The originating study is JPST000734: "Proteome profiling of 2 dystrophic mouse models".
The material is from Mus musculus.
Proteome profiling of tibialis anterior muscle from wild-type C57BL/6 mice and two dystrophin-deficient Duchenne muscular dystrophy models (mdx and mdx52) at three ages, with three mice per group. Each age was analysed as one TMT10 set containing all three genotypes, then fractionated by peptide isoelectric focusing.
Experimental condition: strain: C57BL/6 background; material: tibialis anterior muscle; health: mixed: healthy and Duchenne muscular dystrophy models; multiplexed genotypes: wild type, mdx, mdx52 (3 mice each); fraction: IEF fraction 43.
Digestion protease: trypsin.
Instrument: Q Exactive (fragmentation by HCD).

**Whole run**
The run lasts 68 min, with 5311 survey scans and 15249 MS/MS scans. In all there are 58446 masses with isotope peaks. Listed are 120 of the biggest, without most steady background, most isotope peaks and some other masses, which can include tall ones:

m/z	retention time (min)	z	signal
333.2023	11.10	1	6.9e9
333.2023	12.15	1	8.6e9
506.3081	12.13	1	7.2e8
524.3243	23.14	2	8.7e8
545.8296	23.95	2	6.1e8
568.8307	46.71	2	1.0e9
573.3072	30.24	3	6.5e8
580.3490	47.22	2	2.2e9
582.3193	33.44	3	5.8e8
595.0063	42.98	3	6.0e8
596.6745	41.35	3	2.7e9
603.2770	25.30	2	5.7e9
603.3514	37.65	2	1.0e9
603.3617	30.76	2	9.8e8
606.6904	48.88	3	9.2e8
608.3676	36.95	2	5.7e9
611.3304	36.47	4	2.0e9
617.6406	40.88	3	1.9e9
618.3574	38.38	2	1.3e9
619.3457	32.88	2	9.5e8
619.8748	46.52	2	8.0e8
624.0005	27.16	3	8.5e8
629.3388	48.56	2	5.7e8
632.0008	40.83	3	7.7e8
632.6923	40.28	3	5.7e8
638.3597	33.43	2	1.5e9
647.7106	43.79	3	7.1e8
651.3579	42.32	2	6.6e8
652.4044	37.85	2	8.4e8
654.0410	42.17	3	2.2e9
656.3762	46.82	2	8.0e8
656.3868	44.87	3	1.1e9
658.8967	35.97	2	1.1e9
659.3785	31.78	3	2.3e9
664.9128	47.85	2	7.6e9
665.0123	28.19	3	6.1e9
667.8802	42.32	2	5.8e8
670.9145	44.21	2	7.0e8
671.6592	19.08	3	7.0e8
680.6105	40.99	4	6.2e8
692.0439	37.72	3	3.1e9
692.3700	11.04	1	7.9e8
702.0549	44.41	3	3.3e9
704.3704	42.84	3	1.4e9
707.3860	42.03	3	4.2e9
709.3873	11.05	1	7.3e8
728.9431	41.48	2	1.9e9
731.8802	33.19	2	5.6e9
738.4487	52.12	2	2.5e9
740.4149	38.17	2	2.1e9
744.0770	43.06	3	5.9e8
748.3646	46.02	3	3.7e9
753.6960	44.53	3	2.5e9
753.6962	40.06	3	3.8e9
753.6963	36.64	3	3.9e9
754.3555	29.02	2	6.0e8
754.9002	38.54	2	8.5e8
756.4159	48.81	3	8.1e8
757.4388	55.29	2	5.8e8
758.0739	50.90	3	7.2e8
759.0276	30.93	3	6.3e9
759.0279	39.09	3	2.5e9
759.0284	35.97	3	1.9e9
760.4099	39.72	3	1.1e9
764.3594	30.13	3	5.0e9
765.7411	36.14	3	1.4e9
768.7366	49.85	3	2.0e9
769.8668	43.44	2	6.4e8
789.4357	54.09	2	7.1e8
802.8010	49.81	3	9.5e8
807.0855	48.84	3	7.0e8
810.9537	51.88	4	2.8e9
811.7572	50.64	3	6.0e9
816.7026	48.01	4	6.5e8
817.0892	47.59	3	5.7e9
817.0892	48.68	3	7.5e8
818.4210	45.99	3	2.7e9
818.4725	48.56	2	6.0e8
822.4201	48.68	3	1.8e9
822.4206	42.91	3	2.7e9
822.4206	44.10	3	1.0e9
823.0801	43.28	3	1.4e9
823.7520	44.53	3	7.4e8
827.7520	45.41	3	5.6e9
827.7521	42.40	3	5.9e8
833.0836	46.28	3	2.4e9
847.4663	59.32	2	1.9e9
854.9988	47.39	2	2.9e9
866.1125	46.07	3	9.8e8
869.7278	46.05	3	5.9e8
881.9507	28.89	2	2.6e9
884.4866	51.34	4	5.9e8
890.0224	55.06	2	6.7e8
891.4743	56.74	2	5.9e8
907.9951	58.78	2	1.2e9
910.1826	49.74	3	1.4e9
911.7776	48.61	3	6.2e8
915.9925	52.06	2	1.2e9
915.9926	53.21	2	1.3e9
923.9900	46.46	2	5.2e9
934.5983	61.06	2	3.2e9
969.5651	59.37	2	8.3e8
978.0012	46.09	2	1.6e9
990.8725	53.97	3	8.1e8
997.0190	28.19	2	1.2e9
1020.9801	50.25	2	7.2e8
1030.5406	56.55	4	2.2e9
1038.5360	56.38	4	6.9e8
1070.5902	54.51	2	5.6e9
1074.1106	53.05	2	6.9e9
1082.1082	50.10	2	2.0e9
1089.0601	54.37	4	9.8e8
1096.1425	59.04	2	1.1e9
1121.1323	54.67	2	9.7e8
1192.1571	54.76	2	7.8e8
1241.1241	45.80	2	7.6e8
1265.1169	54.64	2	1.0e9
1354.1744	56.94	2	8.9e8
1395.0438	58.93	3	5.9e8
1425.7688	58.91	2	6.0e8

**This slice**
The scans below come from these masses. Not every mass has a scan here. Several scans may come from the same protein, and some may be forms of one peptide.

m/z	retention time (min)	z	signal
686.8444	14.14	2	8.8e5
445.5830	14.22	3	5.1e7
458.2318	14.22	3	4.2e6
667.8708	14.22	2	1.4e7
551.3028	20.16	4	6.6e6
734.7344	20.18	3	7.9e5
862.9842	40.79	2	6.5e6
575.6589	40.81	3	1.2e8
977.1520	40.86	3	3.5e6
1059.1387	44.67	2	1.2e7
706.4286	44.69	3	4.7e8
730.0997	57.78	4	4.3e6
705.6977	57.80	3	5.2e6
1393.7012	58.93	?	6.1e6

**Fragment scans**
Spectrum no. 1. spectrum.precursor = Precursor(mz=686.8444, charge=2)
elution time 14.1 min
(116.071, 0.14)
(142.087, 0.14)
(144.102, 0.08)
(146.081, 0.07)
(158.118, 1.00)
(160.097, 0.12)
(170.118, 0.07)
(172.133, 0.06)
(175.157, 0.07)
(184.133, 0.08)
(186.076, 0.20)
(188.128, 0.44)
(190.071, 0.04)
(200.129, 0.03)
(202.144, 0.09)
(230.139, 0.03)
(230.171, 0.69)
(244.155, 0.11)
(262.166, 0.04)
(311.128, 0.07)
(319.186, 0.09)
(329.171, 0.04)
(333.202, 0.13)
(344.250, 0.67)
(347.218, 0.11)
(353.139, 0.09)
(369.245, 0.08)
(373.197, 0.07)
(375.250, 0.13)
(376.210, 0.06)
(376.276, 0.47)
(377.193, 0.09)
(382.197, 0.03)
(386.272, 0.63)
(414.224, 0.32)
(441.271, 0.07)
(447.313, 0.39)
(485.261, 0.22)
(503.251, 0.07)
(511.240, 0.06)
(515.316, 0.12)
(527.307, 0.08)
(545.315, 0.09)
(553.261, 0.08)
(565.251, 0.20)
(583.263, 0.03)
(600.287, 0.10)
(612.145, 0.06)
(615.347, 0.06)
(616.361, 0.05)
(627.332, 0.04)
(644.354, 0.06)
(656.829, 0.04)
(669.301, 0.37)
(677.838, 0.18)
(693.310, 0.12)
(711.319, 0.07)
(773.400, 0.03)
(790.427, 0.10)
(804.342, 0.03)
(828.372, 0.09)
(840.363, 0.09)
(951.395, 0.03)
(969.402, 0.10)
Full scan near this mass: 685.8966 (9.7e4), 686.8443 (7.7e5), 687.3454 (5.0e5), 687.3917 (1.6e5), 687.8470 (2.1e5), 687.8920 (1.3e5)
Proposed peptide: (tmt)-REEEDAK(tmt) with a calcium ion in place of two protons (+37.947 Da); the site is not settled 0.90
Source protein: Troponin T, fast skeletal muscle (Tnnt3, Q9QZ47)
Ions assigned: y1 376.276; y2 447.313; y3 600.287; b1 386.272; b2 515.316; b3 644.354; b4 773.400; y3-17 583.263; y4-18 711.319; y5-18 840.363; y6-18 969.402; b3-17 627.332; a3 616.361; precursor-18^2+ 677.838; cleaved tag 230.171

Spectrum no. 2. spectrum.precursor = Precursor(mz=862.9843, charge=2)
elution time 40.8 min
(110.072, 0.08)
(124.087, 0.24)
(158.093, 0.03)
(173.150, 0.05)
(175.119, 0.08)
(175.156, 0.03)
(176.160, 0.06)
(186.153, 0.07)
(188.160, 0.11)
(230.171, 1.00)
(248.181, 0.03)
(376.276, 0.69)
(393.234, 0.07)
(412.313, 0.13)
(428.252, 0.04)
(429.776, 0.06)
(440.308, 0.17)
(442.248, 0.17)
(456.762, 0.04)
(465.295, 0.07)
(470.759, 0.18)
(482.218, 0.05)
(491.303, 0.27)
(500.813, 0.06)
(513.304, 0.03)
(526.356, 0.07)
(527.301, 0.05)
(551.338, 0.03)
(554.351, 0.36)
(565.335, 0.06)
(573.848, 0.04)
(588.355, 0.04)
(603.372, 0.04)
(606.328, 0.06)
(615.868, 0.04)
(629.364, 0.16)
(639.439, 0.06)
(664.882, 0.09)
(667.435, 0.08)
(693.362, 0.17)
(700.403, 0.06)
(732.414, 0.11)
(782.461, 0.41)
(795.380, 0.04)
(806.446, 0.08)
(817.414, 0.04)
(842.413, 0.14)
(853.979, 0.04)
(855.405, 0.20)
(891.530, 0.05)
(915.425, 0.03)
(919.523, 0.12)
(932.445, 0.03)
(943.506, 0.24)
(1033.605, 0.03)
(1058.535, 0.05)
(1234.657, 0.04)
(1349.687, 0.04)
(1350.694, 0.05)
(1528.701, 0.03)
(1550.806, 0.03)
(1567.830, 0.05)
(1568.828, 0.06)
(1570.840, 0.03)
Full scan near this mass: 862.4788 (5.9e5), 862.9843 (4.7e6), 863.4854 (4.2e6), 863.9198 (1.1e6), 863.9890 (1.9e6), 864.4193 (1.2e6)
Proposed peptide: (tmt)-PLNIDHLSDDK(tmt) 0.99
Source protein: Troponin T, fast skeletal muscle (Tnnt3, Q9QZ47)
Ions assigned: y1 376.276; y2 491.303; y3 606.328; y4 693.362; y5 806.446; y6 943.506; y7 1058.535; b2 440.308; b3 554.351; b4 667.435; b5 782.461; b6 919.523; b9 1234.657; b10 1349.687; a2 412.313; a3 526.356; a4 639.439; a6 891.530; precursor-18^2+ 853.979; imm. H 110.072; cleaved tag 230.171; b10 isotope 1350.694

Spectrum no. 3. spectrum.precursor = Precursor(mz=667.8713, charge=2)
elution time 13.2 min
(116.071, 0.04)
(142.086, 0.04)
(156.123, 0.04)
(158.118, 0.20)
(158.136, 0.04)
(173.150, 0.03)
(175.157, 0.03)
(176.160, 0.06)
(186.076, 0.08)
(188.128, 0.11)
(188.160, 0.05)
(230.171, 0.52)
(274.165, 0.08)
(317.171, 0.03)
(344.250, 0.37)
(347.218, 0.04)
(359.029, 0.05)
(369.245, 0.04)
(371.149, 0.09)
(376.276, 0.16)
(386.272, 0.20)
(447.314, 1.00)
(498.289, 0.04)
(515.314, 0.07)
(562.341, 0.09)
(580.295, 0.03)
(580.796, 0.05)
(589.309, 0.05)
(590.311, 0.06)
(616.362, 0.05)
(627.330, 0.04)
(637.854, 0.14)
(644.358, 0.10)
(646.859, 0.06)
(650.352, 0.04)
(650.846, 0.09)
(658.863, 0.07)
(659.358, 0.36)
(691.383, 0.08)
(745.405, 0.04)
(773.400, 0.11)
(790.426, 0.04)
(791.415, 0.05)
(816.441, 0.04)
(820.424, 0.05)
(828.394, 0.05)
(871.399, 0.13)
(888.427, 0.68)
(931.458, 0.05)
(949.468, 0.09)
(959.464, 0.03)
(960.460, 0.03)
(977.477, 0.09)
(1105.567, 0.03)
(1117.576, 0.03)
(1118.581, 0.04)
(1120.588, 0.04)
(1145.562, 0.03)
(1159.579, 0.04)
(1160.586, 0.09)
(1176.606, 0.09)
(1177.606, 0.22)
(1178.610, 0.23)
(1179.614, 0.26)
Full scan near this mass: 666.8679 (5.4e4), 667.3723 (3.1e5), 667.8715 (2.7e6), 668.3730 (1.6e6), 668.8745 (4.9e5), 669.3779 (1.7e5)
Relative to scan 1, this peptide measures about 37.95 Da lighter. Recurring here: scan 1's b1, b2, b3, b4, y1 and y2. Shifted by that mass: scan 1's y3 to 562.341.
Proposed peptide: (tmt)-REEEDAK(tmt) 0.99
Source protein: Troponin T, fast skeletal muscle (Tnnt3, Q9QZ47)
Ions assigned: y1 376.276; y2 447.314; y3 562.341; y4 691.383; y5 820.424; y6 949.468; b1 386.272; b2 515.314; b3 644.358; b4 773.400; b5 888.427; b6 959.464; y6-18 931.458; b2-17 498.289; b3-17 627.330; b5-17 871.399; a3 616.362; a4 745.405; precursor-18^2+ 658.863; precursor-17^2+ 659.358; cleaved tag 230.171; b6 isotope 960.460

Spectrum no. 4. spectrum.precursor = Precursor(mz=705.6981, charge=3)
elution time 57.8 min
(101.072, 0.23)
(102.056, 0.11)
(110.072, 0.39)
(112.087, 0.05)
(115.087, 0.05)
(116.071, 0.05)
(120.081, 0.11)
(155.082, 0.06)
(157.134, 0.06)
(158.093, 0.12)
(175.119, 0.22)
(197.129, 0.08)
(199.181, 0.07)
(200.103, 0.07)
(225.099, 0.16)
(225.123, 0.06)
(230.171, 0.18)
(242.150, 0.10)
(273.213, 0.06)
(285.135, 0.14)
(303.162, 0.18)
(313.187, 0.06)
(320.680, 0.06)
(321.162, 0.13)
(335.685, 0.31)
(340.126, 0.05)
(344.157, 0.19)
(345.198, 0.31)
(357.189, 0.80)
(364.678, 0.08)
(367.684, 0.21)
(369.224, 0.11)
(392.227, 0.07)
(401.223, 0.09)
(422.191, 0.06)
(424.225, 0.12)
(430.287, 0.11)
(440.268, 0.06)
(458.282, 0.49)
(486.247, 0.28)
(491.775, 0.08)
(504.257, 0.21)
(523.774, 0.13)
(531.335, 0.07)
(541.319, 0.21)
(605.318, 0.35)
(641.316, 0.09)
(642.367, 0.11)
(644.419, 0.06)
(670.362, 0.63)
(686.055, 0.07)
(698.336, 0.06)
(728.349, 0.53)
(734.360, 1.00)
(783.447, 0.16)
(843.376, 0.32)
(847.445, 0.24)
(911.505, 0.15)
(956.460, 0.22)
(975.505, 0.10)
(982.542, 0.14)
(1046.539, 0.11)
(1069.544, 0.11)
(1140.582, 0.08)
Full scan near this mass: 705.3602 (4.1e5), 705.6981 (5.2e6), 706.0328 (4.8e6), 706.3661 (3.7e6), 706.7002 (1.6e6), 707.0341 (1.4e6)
Proposed peptide: (tmt)-DLM(ox)ELQALIDSHFE(-h2o)AR 0.85
Source protein: Troponin T, fast skeletal muscle (Tnnt3, Q9QZ47)
Ions assigned: y1 175.119; y3 357.189; y4 504.257; y5 641.316; y5^2+ 321.162; y6 728.349; y6^2+ 364.678; y7 843.376; y7^2+ 422.191; y8 956.460; y9 1069.544; y10 1140.582; b1 345.198; b2 458.282; b3 605.318; b4 734.360; b5 847.445; b6 975.505; b7 1046.539; y1-17 158.093; y4-18 486.247; b2-18 440.268; b3-64 541.319; b4-64 670.362; b5-64 783.447; b6-64 911.505; b7-64 982.542; a2 430.287; int. QA 200.103; int. SH 225.099; int. LQ 242.150; int. HF 285.135; int. LQA 313.187; int. DSH 340.126; imm. Q 101.072; imm. E 102.056; imm. H 110.072; imm. R-17 112.087; imm. F 120.081; cleaved tag 230.171

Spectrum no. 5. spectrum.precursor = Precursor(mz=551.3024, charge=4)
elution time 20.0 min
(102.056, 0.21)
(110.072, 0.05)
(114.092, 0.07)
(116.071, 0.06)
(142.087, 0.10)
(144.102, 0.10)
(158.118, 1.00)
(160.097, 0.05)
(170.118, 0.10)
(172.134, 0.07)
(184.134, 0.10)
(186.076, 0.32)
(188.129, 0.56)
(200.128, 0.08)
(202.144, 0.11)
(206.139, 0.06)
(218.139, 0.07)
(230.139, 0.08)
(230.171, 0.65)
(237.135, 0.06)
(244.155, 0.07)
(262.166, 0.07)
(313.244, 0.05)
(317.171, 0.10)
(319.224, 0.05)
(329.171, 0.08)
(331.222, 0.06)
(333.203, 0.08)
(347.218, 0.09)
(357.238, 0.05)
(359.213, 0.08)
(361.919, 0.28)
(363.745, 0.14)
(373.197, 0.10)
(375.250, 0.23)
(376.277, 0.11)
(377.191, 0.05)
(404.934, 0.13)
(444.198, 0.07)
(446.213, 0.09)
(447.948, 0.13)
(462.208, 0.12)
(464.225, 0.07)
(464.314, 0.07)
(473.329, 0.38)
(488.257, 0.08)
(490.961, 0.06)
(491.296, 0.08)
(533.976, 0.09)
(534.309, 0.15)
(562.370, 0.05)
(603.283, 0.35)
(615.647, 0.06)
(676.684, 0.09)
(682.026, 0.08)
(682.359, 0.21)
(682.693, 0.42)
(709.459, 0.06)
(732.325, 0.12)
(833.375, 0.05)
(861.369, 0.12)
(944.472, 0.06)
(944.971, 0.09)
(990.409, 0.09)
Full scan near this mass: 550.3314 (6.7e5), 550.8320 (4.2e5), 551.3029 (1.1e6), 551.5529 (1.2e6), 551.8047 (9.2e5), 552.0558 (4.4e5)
Proposed peptide: (tmt)-EEDEEEEK(tmt)PRPK(tmt) 0.99
Source protein: Troponin T, fast skeletal muscle (Tnnt3, Q9QZ47)
Ions assigned: y1 376.277; y2 473.329; y4^2+ 363.745; y5^3+ 361.919; y6^3+ 404.934; y7^3+ 447.948; y8^3+ 490.961; y9^3+ 533.976; b1 359.213; b2 488.257; b3 603.283; b4 732.325; b5 861.369; b6 990.409; y4-17 709.459; a1 331.222; a5 833.375; imm. E 102.056; cleaved tag 230.171; y8^3+ isotope 491.296; y9^3+ isotope 534.309

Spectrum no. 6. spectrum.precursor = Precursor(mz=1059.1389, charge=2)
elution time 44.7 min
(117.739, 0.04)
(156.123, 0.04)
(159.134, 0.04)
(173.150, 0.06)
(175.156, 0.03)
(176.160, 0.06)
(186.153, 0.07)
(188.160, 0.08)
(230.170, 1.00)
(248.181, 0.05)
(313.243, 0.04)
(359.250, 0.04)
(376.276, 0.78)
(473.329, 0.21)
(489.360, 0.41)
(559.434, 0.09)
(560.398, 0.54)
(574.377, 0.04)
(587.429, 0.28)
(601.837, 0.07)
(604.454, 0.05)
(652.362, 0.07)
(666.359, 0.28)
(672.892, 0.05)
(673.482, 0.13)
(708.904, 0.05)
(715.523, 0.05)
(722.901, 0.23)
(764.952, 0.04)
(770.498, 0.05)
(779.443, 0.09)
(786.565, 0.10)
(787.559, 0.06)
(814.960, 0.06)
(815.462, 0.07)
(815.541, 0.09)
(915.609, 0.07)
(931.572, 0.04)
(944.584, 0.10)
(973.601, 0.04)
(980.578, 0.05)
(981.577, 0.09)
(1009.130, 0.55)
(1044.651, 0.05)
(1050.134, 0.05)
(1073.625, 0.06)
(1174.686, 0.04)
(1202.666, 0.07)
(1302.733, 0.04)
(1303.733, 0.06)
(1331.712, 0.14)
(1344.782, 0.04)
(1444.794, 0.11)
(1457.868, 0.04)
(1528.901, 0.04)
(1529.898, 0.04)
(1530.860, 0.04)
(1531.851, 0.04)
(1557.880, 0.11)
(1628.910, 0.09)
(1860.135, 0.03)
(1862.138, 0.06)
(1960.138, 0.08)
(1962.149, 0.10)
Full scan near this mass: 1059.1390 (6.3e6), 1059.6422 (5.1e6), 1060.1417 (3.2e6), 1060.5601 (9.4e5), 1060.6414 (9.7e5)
Proposed peptide: (tmt)-K(tmt)K(succ)EEEELIALK(tmt) 0.90
Source protein: Troponin T, fast skeletal muscle (Tnnt3, Q9QZ47) (or a close relative)
Ions assigned: y1 376.276; y2 489.360; y3 560.398; y4 673.482; y5 786.565; y6 915.609; y7 1044.651; y9 1302.733; y10 1530.860; b1 587.429; b2 815.541; b3 944.584; b4 1073.625; b5 1202.666; b5^2+ 601.837; b6 1331.712; b6^2+ 666.359; b7 1444.794; b7^2+ 722.901; b8 1557.880; b8^2+ 779.443; b9 1628.910; b9^2+ 814.960; y1-17 359.250; a1 559.434; precursor-18^2+ 1050.134; cleaved tag 230.170; b9^2+ isotope 815.462; y9 isotope 1303.733; y10 isotope 1531.851

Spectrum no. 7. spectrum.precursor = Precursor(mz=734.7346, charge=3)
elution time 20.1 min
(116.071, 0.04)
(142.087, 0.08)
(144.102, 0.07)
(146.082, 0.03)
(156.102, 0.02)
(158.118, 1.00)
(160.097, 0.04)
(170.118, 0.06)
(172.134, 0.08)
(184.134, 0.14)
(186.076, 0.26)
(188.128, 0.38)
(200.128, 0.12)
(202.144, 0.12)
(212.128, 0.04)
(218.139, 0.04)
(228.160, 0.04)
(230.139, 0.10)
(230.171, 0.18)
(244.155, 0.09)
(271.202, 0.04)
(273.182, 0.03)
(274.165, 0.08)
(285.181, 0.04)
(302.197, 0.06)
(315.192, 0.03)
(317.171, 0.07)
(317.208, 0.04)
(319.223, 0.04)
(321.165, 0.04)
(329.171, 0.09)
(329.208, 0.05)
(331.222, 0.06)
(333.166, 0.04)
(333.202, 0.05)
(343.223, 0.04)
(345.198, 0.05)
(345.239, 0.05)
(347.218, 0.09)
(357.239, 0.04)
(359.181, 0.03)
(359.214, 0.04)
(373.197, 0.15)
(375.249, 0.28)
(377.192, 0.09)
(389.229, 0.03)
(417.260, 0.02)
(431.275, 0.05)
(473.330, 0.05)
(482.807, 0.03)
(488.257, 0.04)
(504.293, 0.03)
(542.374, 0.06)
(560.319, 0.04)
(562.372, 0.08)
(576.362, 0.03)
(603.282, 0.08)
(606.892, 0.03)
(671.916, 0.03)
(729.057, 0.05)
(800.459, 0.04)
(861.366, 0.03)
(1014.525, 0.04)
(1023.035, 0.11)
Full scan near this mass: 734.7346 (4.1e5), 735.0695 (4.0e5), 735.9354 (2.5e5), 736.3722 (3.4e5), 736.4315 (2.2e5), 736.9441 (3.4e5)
The same neutral mass as scan 5, at another charge and at about the same time. Recurring here: that scan's b1, b2, b3, b5 and y2.
Proposed peptide: (tmt)-EEDEEEEK(tmt)PRPK(tmt) 0.90
Source protein: Troponin T, fast skeletal muscle (Tnnt3, Q9QZ47)
Ions assigned: y2 473.330; y5^2+ 542.374; y6^2+ 606.892; y9^2+ 800.459; b1 359.214; b2 488.257; b3 603.282; b5 861.366; a1 331.222; precursor-17^3+ 729.057; cleaved tag 230.171

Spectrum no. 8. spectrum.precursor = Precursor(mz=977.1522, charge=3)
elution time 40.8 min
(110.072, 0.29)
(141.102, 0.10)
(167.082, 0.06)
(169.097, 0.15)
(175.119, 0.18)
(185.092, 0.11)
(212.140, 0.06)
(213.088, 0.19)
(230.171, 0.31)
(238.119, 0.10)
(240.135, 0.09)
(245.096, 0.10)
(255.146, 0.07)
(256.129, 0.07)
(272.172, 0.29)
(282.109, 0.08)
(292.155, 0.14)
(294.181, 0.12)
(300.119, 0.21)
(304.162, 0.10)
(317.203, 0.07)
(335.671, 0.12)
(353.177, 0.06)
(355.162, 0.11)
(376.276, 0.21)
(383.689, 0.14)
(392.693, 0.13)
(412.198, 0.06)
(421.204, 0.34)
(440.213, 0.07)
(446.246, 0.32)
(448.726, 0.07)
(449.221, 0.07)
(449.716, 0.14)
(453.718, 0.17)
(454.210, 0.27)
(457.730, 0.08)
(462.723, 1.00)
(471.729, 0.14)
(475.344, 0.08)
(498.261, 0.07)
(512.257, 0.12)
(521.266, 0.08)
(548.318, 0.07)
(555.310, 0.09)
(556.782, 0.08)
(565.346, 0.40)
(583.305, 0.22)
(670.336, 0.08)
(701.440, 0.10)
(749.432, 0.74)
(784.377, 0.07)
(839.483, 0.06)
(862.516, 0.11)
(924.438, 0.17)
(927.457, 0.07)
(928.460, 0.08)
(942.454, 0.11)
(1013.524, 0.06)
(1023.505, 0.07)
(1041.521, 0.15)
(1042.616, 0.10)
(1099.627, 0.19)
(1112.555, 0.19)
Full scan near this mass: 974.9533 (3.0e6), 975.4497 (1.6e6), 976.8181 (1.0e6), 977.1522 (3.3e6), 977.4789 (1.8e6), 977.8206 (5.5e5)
Proposed peptide: (tmt)-SEHSNGTVAPDSPAADGPM(ox)LPSPPVPR selected as M+1 0.75; else (tmt)-SEHSNGTVAP(ox)DSPAADGPMLPSPPVPR selected as M+1 0.10; else (tmt)-SEHSNGTVAPDSP(ox)AADGPMLPSPPVPR selected as M+1 0.10; else (tmt)-SEHSNGTVAPDSPAADGP(ox)MLPSPPVPR selected as M+1 0.05
Same sequence; the site is what is uncertain.
Source protein: Junctophilin-2 (Jph2, Q9ET78)
Ions assigned (top candidate): y1 175.119; y2 272.172; y5 565.346; y7 749.432; y8 862.516; b1 317.203; b2 446.246; b3 583.305; b3^2+ 292.155; b4 670.336; b4^2+ 335.671; b5 784.377; b5^2+ 392.693; b6^2+ 421.204; b7 942.454; b7^2+ 471.729; b8 1041.521; b8^2+ 521.266; b9 1112.555; b9^2+ 556.782; y2-17 255.146; y5-17 548.318; y11-64 1099.627; b5-18^2+ 383.689; b6-18^2+ 412.198; b7-18 924.438; b7-18^2+ 462.723; b8-18 1023.505; b8-18^2+ 512.257; a3 555.310; a8 1013.524; int. AP-28 141.102; int. SP-18 167.082; int. AP 169.097; int. SP 185.092; int. PD 213.088; int. SPA-18 238.119; int. PAA 240.135; int. PM(ox) 245.096; int. SPA 256.129; int. PDS-18 282.109; int. PPV 294.181; int. PDS 300.119; int. PAAD 355.162; imm. H 110.072; cleaved tag 230.171

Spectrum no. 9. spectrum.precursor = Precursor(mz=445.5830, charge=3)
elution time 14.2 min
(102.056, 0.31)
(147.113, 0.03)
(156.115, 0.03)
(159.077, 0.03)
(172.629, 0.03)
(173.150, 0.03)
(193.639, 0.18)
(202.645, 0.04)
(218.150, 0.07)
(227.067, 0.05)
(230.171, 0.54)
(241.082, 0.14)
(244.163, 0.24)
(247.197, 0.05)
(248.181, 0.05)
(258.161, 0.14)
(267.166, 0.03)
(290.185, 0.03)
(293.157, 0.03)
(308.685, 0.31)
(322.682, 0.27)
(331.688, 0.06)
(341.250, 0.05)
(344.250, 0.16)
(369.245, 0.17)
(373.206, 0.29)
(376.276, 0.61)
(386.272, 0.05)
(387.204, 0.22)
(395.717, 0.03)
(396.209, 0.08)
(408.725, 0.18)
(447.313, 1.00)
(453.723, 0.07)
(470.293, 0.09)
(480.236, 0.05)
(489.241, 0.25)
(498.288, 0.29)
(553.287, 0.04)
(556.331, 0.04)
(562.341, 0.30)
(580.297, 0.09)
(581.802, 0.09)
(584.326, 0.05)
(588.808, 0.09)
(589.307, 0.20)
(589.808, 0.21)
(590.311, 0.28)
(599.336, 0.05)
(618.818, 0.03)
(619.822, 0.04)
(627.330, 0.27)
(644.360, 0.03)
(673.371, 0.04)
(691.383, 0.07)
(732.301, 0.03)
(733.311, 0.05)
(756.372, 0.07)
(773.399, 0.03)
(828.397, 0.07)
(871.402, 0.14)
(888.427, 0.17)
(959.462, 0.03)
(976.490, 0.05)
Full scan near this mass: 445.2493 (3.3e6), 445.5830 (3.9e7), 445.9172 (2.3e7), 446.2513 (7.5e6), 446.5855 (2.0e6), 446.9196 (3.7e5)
Same neutral mass as scan 3, at another charge. Recurring here: that scan's b3, b4, b5, b6, y1, y2, y3 and y4.
Proposed peptide: (tmt)-REEEDAK(tmt) 0.99
Source protein: Troponin T, fast skeletal muscle (Tnnt3, Q9QZ47)
Ions assigned: y1 376.276; y2 447.313; y3 562.341; y4 691.383; b1 386.272; b1^2+ 193.639; b2^2+ 258.161; b3 644.360; b3^2+ 322.682; b4 773.399; b4^2+ 387.204; b5 888.427; b6 959.462; b6^2+ 480.236; y4-18 673.371; b2-17 498.288; b3-17 627.330; b4-17 756.372; b5-17 871.402; imm. E 102.056; cleaved tag 230.171

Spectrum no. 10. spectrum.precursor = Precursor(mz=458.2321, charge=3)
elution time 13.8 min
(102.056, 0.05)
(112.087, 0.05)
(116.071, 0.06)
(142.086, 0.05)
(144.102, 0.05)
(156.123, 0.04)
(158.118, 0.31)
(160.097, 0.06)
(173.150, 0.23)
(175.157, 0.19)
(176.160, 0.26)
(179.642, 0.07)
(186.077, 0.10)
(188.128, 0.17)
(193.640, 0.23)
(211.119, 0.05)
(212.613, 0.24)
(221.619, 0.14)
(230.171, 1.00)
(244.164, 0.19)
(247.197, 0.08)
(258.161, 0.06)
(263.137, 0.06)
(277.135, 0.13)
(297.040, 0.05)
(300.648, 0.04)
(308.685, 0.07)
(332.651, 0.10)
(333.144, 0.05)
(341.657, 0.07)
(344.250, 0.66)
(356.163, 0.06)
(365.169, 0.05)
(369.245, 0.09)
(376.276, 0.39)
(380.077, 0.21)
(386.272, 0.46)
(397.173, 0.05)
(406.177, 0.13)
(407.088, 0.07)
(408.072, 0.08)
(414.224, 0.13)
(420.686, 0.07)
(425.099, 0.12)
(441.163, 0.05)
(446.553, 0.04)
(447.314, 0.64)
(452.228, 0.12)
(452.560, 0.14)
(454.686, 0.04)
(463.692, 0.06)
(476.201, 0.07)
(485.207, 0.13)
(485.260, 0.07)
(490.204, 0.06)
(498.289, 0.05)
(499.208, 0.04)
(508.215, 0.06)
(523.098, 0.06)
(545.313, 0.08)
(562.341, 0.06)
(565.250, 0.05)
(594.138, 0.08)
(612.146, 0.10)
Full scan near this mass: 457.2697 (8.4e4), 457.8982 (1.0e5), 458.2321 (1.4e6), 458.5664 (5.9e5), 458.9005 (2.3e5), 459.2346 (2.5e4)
The same neutral mass as scan 1, in a different charge state and at about the same time. A modification may sit on another residue here, which would move the fragments between the two sites. Shared peaks include scan 1's b1, y1 and y2.
Proposed peptide: (tmt)-REEEDAK(tmt) and a calcium ion in place of two protons (+37.947 Da), position not fixed by the fragments 0.90
Source protein: Troponin T, fast skeletal muscle (Tnnt3, Q9QZ47)
Ions assigned: y1 376.276; y2 447.314; y3 562.341; y4^2+ 365.169; b1 386.272; b1^2+ 193.640; b2^2+ 258.161; b4^2+ 406.177; b5^2+ 463.692; b6^2+ 499.208; y3-17 545.313; y4-18^2+ 356.163; y5-18^2+ 420.686; y6-18^2+ 485.207; b2-17 498.289; b4-18^2+ 397.173; b5-18^2+ 454.686; b6-18^2+ 490.204; precursor-18^3+ 452.228; precursor-17^3+ 452.560; imm. E 102.056; imm. R-17 112.087; cleaved tag 230.171

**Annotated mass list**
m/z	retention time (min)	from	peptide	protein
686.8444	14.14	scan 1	(tmt)-REEEDAK(tmt), carrying a calcium ion in place of two protons (+37.947 Da) at an undetermined site	Tnnt3
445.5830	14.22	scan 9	(tmt)-REEEDAK(tmt)	Tnnt3
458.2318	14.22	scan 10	(tmt)-REEEDAK(tmt) with a calcium ion in place of two protons (+37.947 Da) (unlocalised)	Tnnt3
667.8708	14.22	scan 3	(tmt)-REEEDAK(tmt)	Tnnt3
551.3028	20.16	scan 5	(tmt)-EEDEEEEK(tmt)PRPK(tmt)	Tnnt3
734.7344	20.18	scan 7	(tmt)-EEDEEEEK(tmt)PRPK(tmt)	Tnnt3
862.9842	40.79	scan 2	(tmt)-PLNIDHLSDDK(tmt)	Tnnt3
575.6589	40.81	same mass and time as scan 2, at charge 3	(tmt)-PLNIDHLSDDK(tmt)	Tnnt3
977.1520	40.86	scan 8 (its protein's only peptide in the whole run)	(tmt)-SEHSNGTVAPDSPAADGPM(ox)LPSPPVPR selected as M+1 (site uncertain)	Jph2 (rests on one peptide)
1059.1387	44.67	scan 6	(tmt)-K(tmt)K(succ)EEEELIALK(tmt)	Tnnt3 (or a close relative)
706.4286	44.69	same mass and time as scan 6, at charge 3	(tmt)-K(tmt)K(succ)EEEELIALK(tmt)	Tnnt3 (or a close relative)
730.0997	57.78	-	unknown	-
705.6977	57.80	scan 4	(tmt)-DLM(ox)ELQALIDSHFE(-h2o)AR	Tnnt3
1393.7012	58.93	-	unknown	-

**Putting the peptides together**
- Scans 1, 2, 3, 4, 5, 6, 7, 9 and 10: 5 peptides of Troponin T, fast skeletal muscle (Tnnt3, Q9QZ47). These scans cover residues 45-56, 81-107, 142-148 and 199-209 of its 272 residues. 1 of the peptides could also come from a close relative.